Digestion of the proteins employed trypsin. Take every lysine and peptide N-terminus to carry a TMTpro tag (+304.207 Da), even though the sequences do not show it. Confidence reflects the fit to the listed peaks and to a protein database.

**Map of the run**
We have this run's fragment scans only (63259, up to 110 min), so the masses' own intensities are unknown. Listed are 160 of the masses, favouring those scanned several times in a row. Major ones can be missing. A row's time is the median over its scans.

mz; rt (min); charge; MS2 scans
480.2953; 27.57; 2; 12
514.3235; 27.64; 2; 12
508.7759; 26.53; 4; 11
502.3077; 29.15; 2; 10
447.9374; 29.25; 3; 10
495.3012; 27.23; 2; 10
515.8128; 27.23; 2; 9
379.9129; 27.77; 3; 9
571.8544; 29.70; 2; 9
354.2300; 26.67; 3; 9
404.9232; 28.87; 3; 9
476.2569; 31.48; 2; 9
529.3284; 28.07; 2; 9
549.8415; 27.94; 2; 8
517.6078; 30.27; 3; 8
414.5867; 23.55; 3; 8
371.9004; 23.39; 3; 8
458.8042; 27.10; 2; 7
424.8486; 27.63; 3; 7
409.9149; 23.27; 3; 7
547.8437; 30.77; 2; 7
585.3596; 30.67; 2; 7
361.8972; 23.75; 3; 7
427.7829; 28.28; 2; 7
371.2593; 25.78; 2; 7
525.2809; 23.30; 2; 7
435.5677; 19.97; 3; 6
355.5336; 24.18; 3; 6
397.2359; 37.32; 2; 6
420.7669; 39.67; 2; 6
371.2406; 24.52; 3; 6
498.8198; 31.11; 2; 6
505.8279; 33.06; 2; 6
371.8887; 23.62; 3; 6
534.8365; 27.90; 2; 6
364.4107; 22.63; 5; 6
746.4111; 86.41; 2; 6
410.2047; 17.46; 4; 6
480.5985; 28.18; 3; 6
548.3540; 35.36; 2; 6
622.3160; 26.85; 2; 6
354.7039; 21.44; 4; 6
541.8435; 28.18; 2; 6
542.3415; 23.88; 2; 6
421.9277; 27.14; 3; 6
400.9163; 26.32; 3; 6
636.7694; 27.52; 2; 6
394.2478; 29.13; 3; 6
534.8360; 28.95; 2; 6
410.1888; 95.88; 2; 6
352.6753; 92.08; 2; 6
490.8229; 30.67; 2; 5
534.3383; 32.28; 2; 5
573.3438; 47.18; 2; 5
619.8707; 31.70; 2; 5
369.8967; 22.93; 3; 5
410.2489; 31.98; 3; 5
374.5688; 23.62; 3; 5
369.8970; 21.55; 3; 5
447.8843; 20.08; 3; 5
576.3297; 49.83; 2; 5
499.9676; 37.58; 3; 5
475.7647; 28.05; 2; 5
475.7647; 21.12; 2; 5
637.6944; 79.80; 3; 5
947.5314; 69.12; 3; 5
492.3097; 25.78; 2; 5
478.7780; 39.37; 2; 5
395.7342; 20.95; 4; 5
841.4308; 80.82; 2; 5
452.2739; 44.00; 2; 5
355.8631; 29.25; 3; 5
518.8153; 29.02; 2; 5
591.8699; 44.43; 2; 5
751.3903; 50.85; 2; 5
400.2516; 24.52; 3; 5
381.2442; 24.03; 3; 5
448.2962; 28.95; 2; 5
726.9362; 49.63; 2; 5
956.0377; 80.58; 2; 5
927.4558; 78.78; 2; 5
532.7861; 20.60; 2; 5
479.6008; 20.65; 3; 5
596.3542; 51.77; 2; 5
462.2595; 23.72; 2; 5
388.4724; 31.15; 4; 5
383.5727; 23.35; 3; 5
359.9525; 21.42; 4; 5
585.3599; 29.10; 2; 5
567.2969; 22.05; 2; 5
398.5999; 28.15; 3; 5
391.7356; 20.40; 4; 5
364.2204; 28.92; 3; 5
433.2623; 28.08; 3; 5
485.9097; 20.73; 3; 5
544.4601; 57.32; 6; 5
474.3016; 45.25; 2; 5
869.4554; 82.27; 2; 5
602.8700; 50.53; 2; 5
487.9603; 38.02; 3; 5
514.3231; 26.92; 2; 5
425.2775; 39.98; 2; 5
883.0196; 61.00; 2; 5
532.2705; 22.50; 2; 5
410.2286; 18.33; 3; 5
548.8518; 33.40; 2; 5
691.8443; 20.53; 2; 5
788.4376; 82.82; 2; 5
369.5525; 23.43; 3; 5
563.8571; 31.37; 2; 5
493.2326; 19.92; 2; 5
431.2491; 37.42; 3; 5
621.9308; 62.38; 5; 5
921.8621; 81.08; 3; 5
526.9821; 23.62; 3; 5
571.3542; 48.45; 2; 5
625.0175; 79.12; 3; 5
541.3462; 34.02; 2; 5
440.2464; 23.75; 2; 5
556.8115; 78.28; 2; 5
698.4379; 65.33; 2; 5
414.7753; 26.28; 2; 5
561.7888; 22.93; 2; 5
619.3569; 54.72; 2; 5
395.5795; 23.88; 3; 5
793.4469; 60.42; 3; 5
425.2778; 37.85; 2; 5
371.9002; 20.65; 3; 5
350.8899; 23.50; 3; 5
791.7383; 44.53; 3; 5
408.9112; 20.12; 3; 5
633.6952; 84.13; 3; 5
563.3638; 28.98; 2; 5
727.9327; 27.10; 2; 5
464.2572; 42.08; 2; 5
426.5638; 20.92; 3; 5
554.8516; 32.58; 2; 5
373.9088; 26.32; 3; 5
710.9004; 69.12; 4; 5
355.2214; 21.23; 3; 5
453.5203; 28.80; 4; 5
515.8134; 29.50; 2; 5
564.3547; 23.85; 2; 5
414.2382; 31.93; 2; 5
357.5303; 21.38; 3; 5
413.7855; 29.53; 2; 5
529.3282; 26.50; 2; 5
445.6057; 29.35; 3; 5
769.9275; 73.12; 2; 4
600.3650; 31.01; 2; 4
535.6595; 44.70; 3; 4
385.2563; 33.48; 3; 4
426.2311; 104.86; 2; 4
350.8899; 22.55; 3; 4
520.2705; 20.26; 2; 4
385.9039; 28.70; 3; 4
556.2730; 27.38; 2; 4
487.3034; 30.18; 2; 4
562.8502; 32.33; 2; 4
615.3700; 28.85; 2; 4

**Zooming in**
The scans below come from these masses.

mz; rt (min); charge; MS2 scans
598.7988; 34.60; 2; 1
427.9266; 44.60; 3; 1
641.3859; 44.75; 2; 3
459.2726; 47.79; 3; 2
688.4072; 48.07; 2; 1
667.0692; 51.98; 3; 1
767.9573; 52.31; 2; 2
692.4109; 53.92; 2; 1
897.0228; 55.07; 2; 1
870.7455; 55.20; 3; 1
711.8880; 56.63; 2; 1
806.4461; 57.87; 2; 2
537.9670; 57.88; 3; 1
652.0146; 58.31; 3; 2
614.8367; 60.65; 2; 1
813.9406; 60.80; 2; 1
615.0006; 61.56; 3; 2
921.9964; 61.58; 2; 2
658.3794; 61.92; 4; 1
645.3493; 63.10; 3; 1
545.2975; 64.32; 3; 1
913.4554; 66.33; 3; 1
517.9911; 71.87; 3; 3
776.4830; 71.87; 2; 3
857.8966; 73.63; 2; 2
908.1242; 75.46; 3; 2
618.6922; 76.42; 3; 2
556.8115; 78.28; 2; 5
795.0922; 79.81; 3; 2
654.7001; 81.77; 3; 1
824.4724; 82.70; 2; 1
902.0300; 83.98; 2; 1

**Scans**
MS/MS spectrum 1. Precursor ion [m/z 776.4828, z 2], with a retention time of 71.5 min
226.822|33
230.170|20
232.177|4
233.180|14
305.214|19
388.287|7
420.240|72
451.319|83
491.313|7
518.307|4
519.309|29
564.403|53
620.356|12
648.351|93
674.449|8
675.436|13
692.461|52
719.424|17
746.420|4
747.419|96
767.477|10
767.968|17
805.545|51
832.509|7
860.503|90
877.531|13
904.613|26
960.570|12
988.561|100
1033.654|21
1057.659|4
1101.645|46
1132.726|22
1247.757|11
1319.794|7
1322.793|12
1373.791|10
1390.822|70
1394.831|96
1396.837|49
Peak identities:
- 305.214: intact tag
- 420.240: b_1
- 451.319: y_1
- 491.313: a_2
- 519.309: b_2
- 564.403: y_2
- 620.356: a_3
- 648.351: b_3
- 674.449: y_3-H2O
- 675.436: y_3-NH3
- 692.461: y_3
- 719.424: a_4
- 747.419: b_4
- 767.477: prec-H2O²⁺
- 767.968: prec-NH3²⁺
- 805.545: y_4
- 832.509: a_5
- 860.503: b_5
- 904.613: y_5
- 960.570: a_6
- 988.561: b_6
- 1033.654: y_6
- 1101.645: b_7
- 1132.726: y_7
Best hit: DVEVLQIK
Probability correct: 99%

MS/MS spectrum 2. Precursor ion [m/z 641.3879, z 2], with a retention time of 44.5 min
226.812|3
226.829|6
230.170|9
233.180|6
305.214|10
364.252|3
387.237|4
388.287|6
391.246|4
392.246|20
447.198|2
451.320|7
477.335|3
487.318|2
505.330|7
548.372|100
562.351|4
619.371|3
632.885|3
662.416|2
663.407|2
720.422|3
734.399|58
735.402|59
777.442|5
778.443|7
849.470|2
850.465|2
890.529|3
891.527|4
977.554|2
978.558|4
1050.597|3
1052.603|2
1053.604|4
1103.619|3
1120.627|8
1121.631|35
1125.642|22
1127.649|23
Peak identities:
- 305.214: intact tag
- 364.252: a_1
- 392.246: b_1
- 451.320: y_1
- 477.335: a_2
- 487.318: b_2-H2O
- 505.330: b_2
- 548.372: y_2
- 562.351: b_3
- 619.371: b_4
- 720.422: y_4
- 734.399: b_5
- 777.442: y_5
- 890.529: y_6
Best hit: SLGGDPK
Probability correct: 99%

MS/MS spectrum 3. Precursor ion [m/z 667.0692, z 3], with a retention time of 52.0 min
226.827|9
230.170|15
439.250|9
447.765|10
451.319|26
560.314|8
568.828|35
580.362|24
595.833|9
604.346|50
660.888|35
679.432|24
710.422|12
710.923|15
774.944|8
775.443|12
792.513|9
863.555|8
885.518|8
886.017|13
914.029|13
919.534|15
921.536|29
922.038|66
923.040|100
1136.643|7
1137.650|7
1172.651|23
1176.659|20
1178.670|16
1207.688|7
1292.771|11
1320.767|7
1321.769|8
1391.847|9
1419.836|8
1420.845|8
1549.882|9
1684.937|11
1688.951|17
Peak identities:
- 439.250: b_5-NH3²⁺
- 447.765: b_5²⁺
- 451.319: y_1
- 560.314: b_7-NH3²⁺
- 568.828: b_7²⁺
- 580.362: y_2
- 595.833: b_8-NH3²⁺
- 604.346: b_8²⁺
- 660.888: b_9²⁺
- 679.432: y_3
- 710.422: b_10²⁺
- 710.923: b_10²⁺ iso1
- 774.944: b_11²⁺
- 775.443: b_11²⁺ iso1
- 792.513: y_4
- 863.555: y_5
- 1136.643: b_7
- 1137.650: b_7 iso1
- 1207.688: b_8
- 1292.771: a_9
- 1320.767: b_9
- 1321.769: b_9 iso1
- 1391.847: a_10
- 1419.836: b_10
- 1420.845: b_10 iso1
Best hit: ARPHQLEAIVEK
Probability correct: 99%

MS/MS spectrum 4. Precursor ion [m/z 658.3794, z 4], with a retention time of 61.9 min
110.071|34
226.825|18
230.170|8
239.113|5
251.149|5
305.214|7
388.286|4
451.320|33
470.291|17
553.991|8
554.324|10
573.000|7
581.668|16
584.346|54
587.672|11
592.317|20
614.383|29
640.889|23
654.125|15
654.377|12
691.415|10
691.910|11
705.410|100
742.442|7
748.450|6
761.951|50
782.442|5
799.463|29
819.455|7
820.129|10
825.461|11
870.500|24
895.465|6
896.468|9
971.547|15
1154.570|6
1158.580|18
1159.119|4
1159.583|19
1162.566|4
Peak identities:
- 110.071: imm. H
- 239.113: internal HT
- 251.149: internal LH
- 305.214: intact tag
- 451.320: y_1
- 470.291: b_3²⁺
- 553.991: b_9³⁺
- 554.324: b_9³⁺ iso1
- 584.346: b_5²⁺
- 587.672: b_10³⁺
- 614.383: y_2
- 640.889: b_6²⁺
- 654.125: prec-NH3⁴⁺
- 654.377: prec-NH3⁴⁺ iso1
- 705.410: b_7²⁺
- 742.442: y_3
- 761.951: b_8²⁺
- 782.442: y_4-NH3
- 799.463: y_4
- 870.500: y_5
- 895.465: y_13-NH3²⁺
- 971.547: y_6
Best hit: SKDIDIELHTAGQYK
Probability correct: 99%

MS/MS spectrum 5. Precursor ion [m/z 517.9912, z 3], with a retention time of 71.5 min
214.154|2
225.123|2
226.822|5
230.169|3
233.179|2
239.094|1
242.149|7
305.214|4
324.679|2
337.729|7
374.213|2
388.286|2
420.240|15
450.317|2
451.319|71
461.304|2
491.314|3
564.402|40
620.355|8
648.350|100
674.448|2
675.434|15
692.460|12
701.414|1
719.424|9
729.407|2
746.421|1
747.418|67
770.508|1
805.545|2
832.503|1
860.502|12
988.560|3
Same neutral mass as scan 1, at another charge and at about the same time. Recurring here: that scan's b_3, b_4, b_5, b_6, y_1, y_2, y_3 and y_4.
Peak identities:
- 214.154: internal LQ-CO
- 242.149: internal LQ
- 305.214: intact tag
- 420.240: b_1
- 451.319: y_1
- 491.314: a_2
- 564.402: y_2
- 620.355: a_3
- 648.350: b_3
- 674.448: y_3-H2O
- 675.434: y_3-NH3
- 692.460: y_3
- 719.424: a_4
- 729.407: b_4-H2O
- 747.418: b_4
- 805.545: y_4
- 832.503: a_5
- 860.502: b_5
- 988.560: b_6
Best hit: DVEVLQIK
Probability correct: 99%

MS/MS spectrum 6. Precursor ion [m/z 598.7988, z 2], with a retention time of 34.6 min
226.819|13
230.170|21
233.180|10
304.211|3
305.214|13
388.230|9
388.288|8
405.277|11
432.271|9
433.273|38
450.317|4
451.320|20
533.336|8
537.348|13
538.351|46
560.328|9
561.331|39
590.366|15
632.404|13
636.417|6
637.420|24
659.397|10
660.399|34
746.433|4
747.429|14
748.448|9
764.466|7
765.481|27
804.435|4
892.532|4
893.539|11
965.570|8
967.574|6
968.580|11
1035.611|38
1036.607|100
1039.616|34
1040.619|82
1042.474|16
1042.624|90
Peak identities:
- 305.214: intact tag
- 388.230: y_3
Best hit: MEEDNVR
Probability correct: 60%

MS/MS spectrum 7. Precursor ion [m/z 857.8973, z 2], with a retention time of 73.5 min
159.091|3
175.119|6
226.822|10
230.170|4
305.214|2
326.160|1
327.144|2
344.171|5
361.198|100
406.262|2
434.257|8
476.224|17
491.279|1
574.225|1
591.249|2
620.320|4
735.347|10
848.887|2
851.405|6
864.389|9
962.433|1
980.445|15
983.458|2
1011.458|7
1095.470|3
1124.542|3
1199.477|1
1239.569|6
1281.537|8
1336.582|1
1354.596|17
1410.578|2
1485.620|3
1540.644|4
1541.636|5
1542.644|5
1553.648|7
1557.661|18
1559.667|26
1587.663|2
Peak identities:
- 159.091: imm. W
- 175.119: y_1
- 305.214: intact tag
- 344.171: y_2-NH3
- 361.198: y_2
- 406.262: a_1
- 434.257: b_1
- 476.224: y_3
- 491.279: b_2
- 574.225: y_4-NH3
- 591.249: y_4
- 620.320: b_3
- 735.347: b_4
- 848.887: prec-H2O²⁺
- 851.405: y_6
- 864.389: b_5
- 962.433: y_7-H2O
- 980.445: y_7
- 983.458: a_6
- 1011.458: b_6
- 1095.470: y_8
- 1124.542: b_7
- 1239.569: b_8
- 1281.537: y_10
- 1336.582: b_9-H2O
- 1354.596: b_9
Best hit: EGEDEFLDDWR
Probability correct: 99%

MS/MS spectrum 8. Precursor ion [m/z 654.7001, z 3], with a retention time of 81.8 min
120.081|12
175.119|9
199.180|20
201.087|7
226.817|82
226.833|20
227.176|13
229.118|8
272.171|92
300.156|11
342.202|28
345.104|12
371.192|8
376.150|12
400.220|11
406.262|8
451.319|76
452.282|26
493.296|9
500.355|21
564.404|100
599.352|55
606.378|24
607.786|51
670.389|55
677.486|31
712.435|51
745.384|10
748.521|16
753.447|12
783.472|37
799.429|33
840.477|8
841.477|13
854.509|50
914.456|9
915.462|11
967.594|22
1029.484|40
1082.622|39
Peak identities:
- 120.081: imm. F
- 345.104: internal DDN
- 451.319: y_1
- 452.282: b_1
- 564.404: y_2
- 599.352: b_2
- 670.389: b_3
- 677.486: y_3
- 748.521: y_4
- 799.429: b_4
- 914.456: b_5
- 915.462: b_5 iso1
- 1029.484: b_6
Best hit: FFAEDDNAAILK
Probability correct: 99%

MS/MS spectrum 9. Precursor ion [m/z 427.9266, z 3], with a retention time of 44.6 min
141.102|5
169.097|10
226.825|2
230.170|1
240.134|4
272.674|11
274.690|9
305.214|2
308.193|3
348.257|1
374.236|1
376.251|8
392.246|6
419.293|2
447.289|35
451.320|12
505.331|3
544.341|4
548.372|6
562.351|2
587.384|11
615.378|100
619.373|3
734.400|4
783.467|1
Same neutral mass as scan 2, in a different charge state and at about the same time. Recurring here: that scan's b_1, b_2, b_3, b_4, b_5, y_1 and y_2.
Peak identities:
- 274.690: y_2²⁺
- 305.214: intact tag
- 392.246: b_1
- 451.320: y_1
- 505.331: b_2
- 544.341: b_3-H2O
- 548.372: y_2
- 562.351: b_3
- 619.373: b_4
- 734.400: b_5
Best hit: SLGGDPK
Probability correct: 99%

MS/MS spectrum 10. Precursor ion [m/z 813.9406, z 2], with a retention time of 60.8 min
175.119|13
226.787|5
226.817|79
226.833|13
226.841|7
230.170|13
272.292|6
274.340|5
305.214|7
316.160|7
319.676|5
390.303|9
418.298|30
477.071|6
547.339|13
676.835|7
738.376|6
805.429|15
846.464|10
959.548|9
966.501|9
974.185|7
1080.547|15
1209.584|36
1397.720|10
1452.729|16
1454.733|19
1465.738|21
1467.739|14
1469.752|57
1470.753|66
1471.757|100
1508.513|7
Peak identities:
- 175.119: y_1
- 305.214: intact tag
- 316.160: y_3-NH3
- 390.303: a_1
- 418.298: b_1
- 547.339: b_2
- 805.429: prec-NH3²⁺
- 846.464: b_5
- 959.548: b_6
- 966.501: y_9
- 1080.547: y_10
- 1209.584: y_11
Best hit: IENGQLFTSGTR
Probability correct: 99%

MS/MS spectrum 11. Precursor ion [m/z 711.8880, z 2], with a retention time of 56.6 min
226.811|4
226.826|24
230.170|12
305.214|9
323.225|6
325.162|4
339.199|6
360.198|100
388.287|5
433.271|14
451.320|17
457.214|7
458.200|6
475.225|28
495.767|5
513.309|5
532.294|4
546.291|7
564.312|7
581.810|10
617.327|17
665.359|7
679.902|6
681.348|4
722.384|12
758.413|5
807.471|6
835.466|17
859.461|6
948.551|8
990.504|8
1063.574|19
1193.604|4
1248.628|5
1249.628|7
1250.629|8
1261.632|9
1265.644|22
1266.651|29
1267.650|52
Peak identities:
- 305.214: intact tag
- 360.198: y_3
- 433.271: b_1
- 457.214: y_4-H2O
- 458.200: y_4-NH3
- 475.225: y_4
- 564.312: b_2
- 665.359: b_3
- 722.384: b_4
- 758.413: y_7
- 807.471: a_5
- 835.466: b_5
- 859.461: y_8
- 948.551: b_6
- 990.504: y_9
- 1063.574: b_7
Best hit: QMTGLLN(deam)GQR
Probability correct: 99%

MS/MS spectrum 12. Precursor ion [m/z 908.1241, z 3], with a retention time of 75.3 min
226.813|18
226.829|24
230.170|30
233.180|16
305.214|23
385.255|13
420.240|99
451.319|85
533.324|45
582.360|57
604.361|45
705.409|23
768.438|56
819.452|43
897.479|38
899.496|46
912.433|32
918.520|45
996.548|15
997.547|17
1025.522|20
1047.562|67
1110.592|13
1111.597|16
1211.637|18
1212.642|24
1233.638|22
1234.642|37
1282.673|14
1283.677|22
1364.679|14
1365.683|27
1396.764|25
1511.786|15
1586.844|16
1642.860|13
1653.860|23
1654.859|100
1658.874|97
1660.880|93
Peak identities:
- 305.214: intact tag
- 385.255: y_3
- 912.433: b_6
- 1025.522: b_7
- 1282.673: b_10
- 1283.677: b_10 iso1
Best hit: YNTN(deam)GGIVTGDGMGMALSHGVPLR
Probability correct: 45%
Runners-up: YN(deam)TNGGIVTGDGMGMALSHGVPLR (confidence 10%)

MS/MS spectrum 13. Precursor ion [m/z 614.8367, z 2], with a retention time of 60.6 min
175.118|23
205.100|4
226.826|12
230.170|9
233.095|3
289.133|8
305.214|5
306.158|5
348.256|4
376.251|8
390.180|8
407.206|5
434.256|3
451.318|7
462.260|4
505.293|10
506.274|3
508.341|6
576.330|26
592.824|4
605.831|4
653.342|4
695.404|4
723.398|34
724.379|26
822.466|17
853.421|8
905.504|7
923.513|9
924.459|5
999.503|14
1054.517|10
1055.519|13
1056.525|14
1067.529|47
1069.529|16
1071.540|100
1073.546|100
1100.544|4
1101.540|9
Peak identities:
- 175.118: y_1
- 289.133: y_2-NH3
- 305.214: intact tag
- 306.158: y_2
- 348.256: a_1
- 376.251: b_1
- 390.180: y_3-NH3
- 407.206: y_3
- 505.293: b_2
- 506.274: y_4
- 576.330: b_3
- 605.831: prec-H2O²⁺
- 653.342: y_5
- 695.404: a_4
- 723.398: b_4
- 724.379: y_6
- 822.466: b_5
- 853.421: y_7
- 905.504: b_6-H2O
- 923.513: b_6
Best hit: AEAFVTMR
Probability correct: 99%

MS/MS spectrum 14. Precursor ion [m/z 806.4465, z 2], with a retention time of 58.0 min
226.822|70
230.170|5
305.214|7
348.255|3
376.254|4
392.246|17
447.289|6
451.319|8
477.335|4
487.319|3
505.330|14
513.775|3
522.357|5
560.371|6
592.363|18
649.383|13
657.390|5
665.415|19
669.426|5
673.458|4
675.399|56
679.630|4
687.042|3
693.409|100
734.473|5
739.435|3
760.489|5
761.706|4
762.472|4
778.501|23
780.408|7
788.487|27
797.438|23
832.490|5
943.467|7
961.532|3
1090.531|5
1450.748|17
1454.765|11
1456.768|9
Peak identities:
- 305.214: intact tag
- 392.246: b_1
- 451.319: y_1
- 505.330: y_2-NH3
- 522.357: y_2
- 669.426: y_3
- 780.408: b_5
- 797.438: prec-H2O²⁺
- 832.490: y_4
- 943.467: b_6
- 961.532: y_5
- 1090.531: b_7
Best hit: SSTAEYFAK
Probability correct: 99%

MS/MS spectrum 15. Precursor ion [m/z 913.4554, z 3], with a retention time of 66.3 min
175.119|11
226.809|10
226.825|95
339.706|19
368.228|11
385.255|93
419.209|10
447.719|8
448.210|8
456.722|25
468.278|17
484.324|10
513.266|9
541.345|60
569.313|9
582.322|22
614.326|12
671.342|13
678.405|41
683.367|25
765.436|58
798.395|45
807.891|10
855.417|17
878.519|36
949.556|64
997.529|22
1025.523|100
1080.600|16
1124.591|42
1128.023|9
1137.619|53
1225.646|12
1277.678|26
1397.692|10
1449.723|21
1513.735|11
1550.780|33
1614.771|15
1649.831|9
Peak identities:
- 175.119: y_1
- 339.706: y_6²⁺
- 368.228: y_3-NH3
- 385.255: y_3
- 468.278: b_1
- 484.324: y_4
- 541.345: y_5
- 569.313: y_11²⁺
- 582.322: b_2
- 671.342: y_13²⁺
- 678.405: y_6
- 683.367: b_3
- 765.436: y_7
- 798.395: b_4
- 807.891: y_16²⁺
- 855.417: b_5
- 878.519: y_8
- 949.556: y_9
- 997.529: a_7
- 1025.523: b_7
- 1080.600: y_10
- 1124.591: b_8
- 1128.023: b_20²⁺
- 1137.619: y_11
- 1225.646: b_9
- 1277.678: y_13-CH4SO
- 1397.692: b_11
- 1449.723: y_15-CH4SO
- 1513.735: y_15
- 1550.780: y_16-CH4SO
- 1614.771: y_16
Best hit: YNTN(deam)GGIVTGDGM(ox)GMALSHGVPLR
Probability correct: 99%

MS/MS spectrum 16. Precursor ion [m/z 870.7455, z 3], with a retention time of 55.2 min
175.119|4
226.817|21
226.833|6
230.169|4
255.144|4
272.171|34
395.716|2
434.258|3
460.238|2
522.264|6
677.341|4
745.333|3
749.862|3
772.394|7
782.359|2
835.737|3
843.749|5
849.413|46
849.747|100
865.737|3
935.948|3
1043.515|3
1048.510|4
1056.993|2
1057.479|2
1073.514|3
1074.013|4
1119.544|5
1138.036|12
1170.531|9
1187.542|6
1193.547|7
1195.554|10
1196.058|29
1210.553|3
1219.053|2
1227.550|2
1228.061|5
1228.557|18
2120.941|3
Peak identities:
- 175.119: y_1
- 255.144: y_2-NH3
- 272.171: y_2
- 434.258: b_1
- 522.264: y_10²⁺
- 677.341: b_3
- 772.394: y_8
- 849.413: prec-CH4SO³⁺
- 849.747: prec-CH4SO³⁺ iso1
- 1043.515: y_10
- 1048.510: b_6
- 1119.544: b_7
- 1228.557: y_12-NH3
Best hit: ENELEEAVM(ox)SDRDTGAAAEPR
Probability correct: 90%

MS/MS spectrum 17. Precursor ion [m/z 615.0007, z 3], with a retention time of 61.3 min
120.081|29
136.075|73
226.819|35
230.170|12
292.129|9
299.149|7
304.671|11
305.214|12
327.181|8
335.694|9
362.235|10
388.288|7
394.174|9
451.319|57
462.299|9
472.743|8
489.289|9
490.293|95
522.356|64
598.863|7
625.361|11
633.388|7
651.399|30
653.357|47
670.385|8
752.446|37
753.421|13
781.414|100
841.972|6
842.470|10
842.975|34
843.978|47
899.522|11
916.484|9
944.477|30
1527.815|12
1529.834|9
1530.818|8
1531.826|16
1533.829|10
Peak identities:
- 120.081: imm. F
- 136.075: imm. Y
- 292.129: internal QY
- 305.214: intact tag
- 362.235: b_1
- 451.319: y_1
- 462.299: a_2
- 490.293: b_2
- 522.356: y_2
- 625.361: a_3
- 633.388: y_3-H2O
- 651.399: y_3
- 653.357: b_3
- 752.446: y_4
- 753.421: a_4
- 781.414: b_4
- 899.522: y_5
- 916.484: a_5
- 944.477: b_5
Best hit: GQYQYFTEAK
Probability correct: 99%

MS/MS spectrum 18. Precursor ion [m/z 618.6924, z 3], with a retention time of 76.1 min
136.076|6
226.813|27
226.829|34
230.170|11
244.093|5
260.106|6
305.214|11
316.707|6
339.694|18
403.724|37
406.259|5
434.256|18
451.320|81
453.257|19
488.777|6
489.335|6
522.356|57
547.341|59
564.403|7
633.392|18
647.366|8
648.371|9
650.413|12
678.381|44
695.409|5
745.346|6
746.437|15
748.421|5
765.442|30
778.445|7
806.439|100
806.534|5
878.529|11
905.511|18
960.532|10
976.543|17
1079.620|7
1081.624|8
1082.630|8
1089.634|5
Peak identities: no assignments
Best hit: none found

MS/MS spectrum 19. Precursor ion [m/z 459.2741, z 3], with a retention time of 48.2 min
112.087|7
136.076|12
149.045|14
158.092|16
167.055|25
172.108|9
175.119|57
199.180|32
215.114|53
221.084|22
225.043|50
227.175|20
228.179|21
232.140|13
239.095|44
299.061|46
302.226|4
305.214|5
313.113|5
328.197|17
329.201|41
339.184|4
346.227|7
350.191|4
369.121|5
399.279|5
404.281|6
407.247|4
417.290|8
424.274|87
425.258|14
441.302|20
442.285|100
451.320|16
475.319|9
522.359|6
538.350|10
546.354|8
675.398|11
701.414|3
Peak identities:
- 136.076: imm. Y
- 305.214: intact tag
- 404.281: b_1
- 451.320: y_1
- 475.319: b_2
- 538.350: y_2
- 546.354: b_3
- 675.398: b_4
- 701.414: y_3
Best hit: VAAEYSK
Probability correct: 90%

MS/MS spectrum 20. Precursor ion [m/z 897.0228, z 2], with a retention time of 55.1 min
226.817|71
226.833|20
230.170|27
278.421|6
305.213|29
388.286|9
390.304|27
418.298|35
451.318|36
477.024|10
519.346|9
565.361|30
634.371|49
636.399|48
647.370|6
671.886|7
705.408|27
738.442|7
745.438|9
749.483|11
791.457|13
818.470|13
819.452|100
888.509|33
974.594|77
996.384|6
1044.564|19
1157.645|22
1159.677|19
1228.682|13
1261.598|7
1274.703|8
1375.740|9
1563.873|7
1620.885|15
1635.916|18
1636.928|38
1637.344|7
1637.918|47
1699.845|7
Peak identities:
- 305.213: intact tag
- 390.304: a_1
- 418.298: b_1
- 451.318: y_1
- 519.346: b_2
- 565.361: y_2
- 634.371: b_3
- 636.399: y_3
- 705.408: b_4
- 749.483: y_4
- 791.457: a_5
- 819.452: b_5
- 888.509: prec-NH3²⁺
- 974.594: y_6
- 1044.564: b_7
- 1157.645: b_8
- 1159.677: y_8
- 1228.682: b_9
- 1274.703: y_9
- 1375.740: y_10
Best hit: ITDANPQIANK
Probability correct: 99%

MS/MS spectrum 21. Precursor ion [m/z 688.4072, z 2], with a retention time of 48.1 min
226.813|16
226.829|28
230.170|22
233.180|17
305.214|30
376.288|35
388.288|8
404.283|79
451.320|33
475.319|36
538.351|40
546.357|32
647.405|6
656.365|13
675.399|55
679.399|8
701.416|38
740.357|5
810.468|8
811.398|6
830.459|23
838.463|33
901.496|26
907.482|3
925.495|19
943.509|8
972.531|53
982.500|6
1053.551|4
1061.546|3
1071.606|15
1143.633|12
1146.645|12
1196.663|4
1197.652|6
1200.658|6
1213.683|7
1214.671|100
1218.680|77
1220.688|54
The same neutral mass as scan 19, in a different charge state and at about the same time. The peaks in common include that scan's b_1, b_2, b_3, b_4, y_1, y_2 and y_3.
Peak identities:
- 305.214: intact tag
- 376.288: a_1
- 404.283: b_1
- 451.320: y_1
- 475.319: b_2
- 538.351: y_2
- 546.357: b_3
- 647.405: a_4
- 675.399: b_4
- 679.399: prec-H2O²⁺
- 701.416: y_3
- 810.468: a_5
- 830.459: y_4
- 838.463: b_5
- 901.496: y_5
- 907.482: b_6-H2O
- 925.495: b_6
- 972.531: y_6
Best hit: VAAEYSK
Probability correct: 99%

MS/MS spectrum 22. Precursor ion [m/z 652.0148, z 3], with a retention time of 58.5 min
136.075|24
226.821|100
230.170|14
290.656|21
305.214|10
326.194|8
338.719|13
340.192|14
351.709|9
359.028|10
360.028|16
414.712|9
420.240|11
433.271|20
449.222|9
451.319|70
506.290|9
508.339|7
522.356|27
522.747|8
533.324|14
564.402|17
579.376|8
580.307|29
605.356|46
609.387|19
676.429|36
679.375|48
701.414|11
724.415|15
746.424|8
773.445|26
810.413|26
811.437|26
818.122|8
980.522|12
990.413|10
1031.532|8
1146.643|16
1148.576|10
Peak identities:
- 136.075: imm. Y
- 305.214: intact tag
- 433.271: b_1
- 451.319: y_1
- 522.356: y_2
- 580.307: b_2
- 609.387: y_3
- 679.375: b_3
- 724.415: y_4
- 810.413: b_4
- 980.522: b_6
- 1031.532: y_7
Best hit: QM(ox)VMIGYSDSAK
Probability correct: 99%

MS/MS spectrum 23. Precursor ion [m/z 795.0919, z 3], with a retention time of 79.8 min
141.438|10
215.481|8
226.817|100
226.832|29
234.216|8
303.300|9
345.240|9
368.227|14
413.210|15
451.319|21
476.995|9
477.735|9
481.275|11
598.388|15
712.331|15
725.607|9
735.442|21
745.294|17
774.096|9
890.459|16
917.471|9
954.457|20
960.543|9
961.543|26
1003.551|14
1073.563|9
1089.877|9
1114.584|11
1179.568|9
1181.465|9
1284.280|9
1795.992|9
Peak identities:
- 368.227: y_3²⁺
- 451.319: y_1
- 481.275: y_5²⁺
- 598.388: y_2
- 712.331: b_3
- 735.442: y_3
- 890.459: b_5-CH4SO
- 954.457: b_5
- 961.543: y_5
Best hit: EMM(ox)LELINQPEHFK
Probability correct: 50%
Runners-up: EM(ox)MLELINQPEHFK (confidence 40%)

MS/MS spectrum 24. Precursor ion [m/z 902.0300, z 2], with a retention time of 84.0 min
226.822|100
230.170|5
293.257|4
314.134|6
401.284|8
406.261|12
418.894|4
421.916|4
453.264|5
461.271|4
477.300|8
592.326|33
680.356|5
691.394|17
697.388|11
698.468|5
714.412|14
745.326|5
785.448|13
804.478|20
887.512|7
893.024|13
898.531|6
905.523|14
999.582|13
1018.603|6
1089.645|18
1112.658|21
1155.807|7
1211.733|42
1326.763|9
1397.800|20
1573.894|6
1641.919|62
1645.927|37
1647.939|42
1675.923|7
Peak identities:
- 314.134: internal PSE
- 401.284: y_3
- 406.261: b_1
- 477.300: b_2
- 592.326: b_3
- 691.394: b_4
- 697.388: y_6-NH3
- 714.412: y_6
- 785.448: y_7
- 804.478: b_5
- 887.512: b_6-H2O
- 893.024: prec-H2O²⁺
- 898.531: y_8
- 905.523: b_6
- 999.582: y_9
- 1018.603: b_7
- 1089.645: b_8
- 1112.658: y_10
- 1211.733: y_11
- 1326.763: y_12
- 1397.800: y_13
Best hit: TADVITLAPSEILR
Probability correct: 99%

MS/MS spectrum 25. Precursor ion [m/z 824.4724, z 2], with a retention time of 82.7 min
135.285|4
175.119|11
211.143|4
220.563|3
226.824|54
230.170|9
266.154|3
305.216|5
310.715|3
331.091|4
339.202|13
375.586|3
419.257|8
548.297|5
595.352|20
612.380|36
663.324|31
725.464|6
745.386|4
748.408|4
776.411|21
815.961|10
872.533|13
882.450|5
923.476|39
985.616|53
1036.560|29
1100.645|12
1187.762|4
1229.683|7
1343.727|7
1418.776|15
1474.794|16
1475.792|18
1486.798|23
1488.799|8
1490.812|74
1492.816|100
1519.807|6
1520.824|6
Peak identities:
- 175.119: y_1
- 211.143: internal IP
- 305.216: intact tag
- 339.202: internal PLQ
- 419.257: b_1
- 548.297: b_2
- 595.352: y_5-NH3
- 612.380: y_5
- 663.324: b_3
- 725.464: y_6
- 776.411: b_4
- 815.961: prec-NH3²⁺
- 872.533: y_7
- 923.476: b_5
- 985.616: y_8
- 1036.560: b_6
- 1100.645: y_9
- 1229.683: y_10
Best hit: NEDIFIPLQVR
Probability correct: 99%

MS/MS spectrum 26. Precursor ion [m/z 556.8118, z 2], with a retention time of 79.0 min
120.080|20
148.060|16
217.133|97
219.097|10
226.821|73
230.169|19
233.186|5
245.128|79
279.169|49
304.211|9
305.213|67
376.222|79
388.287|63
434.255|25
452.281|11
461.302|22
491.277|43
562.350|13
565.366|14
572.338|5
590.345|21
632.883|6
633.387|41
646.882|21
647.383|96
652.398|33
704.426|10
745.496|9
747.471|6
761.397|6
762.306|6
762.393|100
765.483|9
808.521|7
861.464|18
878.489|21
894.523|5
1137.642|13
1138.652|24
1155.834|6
Peak identities:
- 120.080: imm. F
- 148.060: y_1
- 219.097: y_2
- 305.213: intact tag
- 452.281: b_1
- 565.366: b_2
- 652.398: b_3
- 747.471: b_4-H2O
- 765.483: b_4
- 894.523: b_5
Best hit: FISIEAE
Probability correct: 90%

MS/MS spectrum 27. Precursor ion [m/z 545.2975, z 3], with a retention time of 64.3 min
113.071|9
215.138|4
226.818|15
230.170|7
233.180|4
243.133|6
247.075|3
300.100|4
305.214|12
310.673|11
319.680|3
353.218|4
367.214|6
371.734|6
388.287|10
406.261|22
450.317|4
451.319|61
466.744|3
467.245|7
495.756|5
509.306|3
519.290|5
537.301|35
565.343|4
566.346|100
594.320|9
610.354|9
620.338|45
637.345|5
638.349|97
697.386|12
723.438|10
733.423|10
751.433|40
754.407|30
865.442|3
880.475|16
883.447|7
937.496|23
Peak identities:
- 215.138: internal TL
- 243.133: internal LE
- 247.075: internal MD
- 305.214: intact tag
- 406.261: b_1
- 451.319: y_1
- 509.306: a_2
- 519.290: b_2-H2O
- 537.301: b_2
- 566.346: y_2
- 610.354: a_3
- 620.338: b_3-H2O
- 638.349: b_3
- 697.386: y_3
- 723.438: a_4
- 733.423: b_4-H2O
- 751.433: b_4
- 754.407: y_4
- 865.442: y_5-H2O
- 880.475: b_5
- 883.447: y_5
- 937.496: b_6
Best hit: TMTLEGMDK
Probability correct: 99%

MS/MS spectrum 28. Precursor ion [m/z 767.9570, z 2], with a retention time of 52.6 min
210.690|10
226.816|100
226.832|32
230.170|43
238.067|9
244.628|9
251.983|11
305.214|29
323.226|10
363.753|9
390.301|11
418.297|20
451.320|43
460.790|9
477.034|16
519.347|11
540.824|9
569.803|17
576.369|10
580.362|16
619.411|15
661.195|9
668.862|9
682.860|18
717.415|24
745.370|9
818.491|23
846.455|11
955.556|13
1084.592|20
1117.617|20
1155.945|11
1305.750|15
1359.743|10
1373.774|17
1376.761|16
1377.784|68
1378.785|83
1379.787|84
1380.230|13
Peak identities:
- 305.214: intact tag
- 390.301: a_1
- 418.297: b_1
- 451.320: y_1
- 519.347: b_2
- 576.369: b_3
- 580.362: y_2
- 717.415: y_3
- 818.491: b_5
- 846.455: y_4
- 955.556: b_6
- 1084.592: b_7
- 1117.617: y_7
Best hit: LTGLEHEK
Probability correct: 99%

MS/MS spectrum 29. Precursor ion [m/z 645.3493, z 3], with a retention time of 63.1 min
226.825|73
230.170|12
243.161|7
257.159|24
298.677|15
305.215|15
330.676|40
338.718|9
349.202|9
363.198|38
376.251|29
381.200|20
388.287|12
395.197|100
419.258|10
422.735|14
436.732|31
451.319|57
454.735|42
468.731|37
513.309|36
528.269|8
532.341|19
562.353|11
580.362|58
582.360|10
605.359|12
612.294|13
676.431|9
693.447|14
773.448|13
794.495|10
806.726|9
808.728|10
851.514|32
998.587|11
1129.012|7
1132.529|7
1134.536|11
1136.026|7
Peak identities:
- 257.159: b_2²⁺
- 305.215: intact tag
- 330.676: b_3²⁺
- 376.251: b_1
- 395.197: b_4²⁺
- 451.319: y_1
- 468.731: b_5²⁺
- 513.309: b_2
- 562.353: y_2-H2O
- 580.362: y_2
- 612.294: b_8-H2O²⁺
- 693.447: y_3
- 794.495: y_4
- 851.514: y_5
- 998.587: y_6
Best hit: AHM(ox)EFFGTIEK
Probability correct: 99%

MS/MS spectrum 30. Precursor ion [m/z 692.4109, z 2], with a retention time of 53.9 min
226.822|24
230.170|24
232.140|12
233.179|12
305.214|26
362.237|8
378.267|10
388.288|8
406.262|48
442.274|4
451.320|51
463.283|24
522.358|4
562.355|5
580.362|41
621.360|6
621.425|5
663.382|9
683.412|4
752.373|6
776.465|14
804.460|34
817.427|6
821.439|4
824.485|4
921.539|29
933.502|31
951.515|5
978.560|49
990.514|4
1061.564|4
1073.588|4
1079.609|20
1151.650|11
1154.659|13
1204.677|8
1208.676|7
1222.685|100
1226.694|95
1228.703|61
Peak identities:
- 305.214: intact tag
- 378.267: a_1
- 406.262: b_1
- 451.320: y_1
- 463.283: b_2
- 562.355: y_2-H2O
- 580.362: y_2
- 683.412: prec-H2O²⁺
- 776.465: a_5
- 804.460: b_5
- 824.485: y_4
- 921.539: y_5
- 933.502: b_6
- 978.560: y_6
Best hit: TGPMIEK
Probability correct: 99%

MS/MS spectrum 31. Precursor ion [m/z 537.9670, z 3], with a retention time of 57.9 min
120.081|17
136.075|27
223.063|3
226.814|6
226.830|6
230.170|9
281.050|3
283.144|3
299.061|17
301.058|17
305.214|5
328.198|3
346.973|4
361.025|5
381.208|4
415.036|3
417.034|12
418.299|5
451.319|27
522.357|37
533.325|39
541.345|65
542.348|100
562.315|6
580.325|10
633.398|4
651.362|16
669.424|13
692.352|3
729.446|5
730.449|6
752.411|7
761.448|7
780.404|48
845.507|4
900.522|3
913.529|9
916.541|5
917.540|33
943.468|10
Same neutral mass as scan 14, in a different charge state and at about the same time. The peaks in common include that scan's b_5, b_6, y_1, y_2 and y_3.
Peak identities:
- 120.081: imm. F
- 136.075: imm. Y
- 305.214: intact tag
- 451.319: y_1
- 522.357: y_2
- 562.315: b_3-H2O
- 580.325: b_3
- 651.362: b_4
- 669.424: y_3
- 752.411: a_5
- 780.404: b_5
- 943.468: b_6
Best hit: SSTAEYFAK
Probability correct: 99%

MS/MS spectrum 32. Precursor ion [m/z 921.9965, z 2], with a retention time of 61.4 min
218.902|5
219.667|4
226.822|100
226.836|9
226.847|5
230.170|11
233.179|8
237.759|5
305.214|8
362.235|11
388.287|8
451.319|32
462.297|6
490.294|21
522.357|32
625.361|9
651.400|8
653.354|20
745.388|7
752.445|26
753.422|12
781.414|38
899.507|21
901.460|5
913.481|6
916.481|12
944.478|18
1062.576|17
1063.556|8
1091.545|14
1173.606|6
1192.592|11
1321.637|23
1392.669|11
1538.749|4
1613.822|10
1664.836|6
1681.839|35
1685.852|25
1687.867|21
Same neutral mass as scan 17, at another charge and at about the same time. Recurring here: that scan's b_3, b_4, b_5, y_1, y_2, y_3, y_4 and y_5.
Peak identities:
- 305.214: intact tag
- 362.235: b_1
- 451.319: y_1
- 462.297: a_2
- 490.294: b_2
- 522.357: y_2
- 625.361: a_3
- 651.400: y_3
- 653.354: b_3
- 752.445: y_4
- 753.422: a_4
- 781.414: b_4
- 899.507: y_5
- 913.481: prec-NH3²⁺
- 916.481: a_5
- 944.478: b_5
- 1062.576: y_6
- 1063.556: a_6
- 1091.545: b_6
- 1173.606: y_7-NH3
- 1192.592: b_7
- 1321.637: b_8
- 1392.669: b_9
Best hit: GQYQYFTEAK
Probability correct: 99%

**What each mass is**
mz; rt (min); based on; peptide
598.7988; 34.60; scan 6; MEEDNVR (uncertain)
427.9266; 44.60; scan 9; SLGGDPK
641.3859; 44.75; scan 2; SLGGDPK
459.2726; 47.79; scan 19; VAAEYSK
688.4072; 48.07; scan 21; VAAEYSK
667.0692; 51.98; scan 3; ARPHQLEAIVEK
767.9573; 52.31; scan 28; LTGLEHEK
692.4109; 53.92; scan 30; TGPMIEK
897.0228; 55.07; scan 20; ITDANPQIANK
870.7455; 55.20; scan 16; ENELEEAVM(ox)SDRDTGAAAEPR
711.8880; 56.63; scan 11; QMTGLLN(deam)GQR
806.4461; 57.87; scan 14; SSTAEYFAK
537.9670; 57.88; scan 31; SSTAEYFAK
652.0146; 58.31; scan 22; QM(ox)VMIGYSDSAK
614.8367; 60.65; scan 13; AEAFVTMR
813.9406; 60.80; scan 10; IENGQLFTSGTR
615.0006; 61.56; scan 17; GQYQYFTEAK
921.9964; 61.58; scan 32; GQYQYFTEAK
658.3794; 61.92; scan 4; SKDIDIELHTAGQYK
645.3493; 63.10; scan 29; AHM(ox)EFFGTIEK
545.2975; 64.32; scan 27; TMTLEGMDK
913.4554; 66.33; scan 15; YNTN(deam)GGIVTGDGM(ox)GMALSHGVPLR
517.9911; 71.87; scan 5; DVEVLQIK
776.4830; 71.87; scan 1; DVEVLQIK
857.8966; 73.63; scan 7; EGEDEFLDDWR
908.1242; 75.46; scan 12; YNTN(deam)GGIVTGDGMGMALSHGVPLR (only a guess)
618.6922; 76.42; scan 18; unlabelled
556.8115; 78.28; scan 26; FISIEAE
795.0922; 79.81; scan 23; EMM(ox)LELINQPEHFK (site uncertain)
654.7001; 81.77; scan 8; FFAEDDNAAILK
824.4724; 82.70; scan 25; NEDIFIPLQVR
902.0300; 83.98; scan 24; TADVITLAPSEILR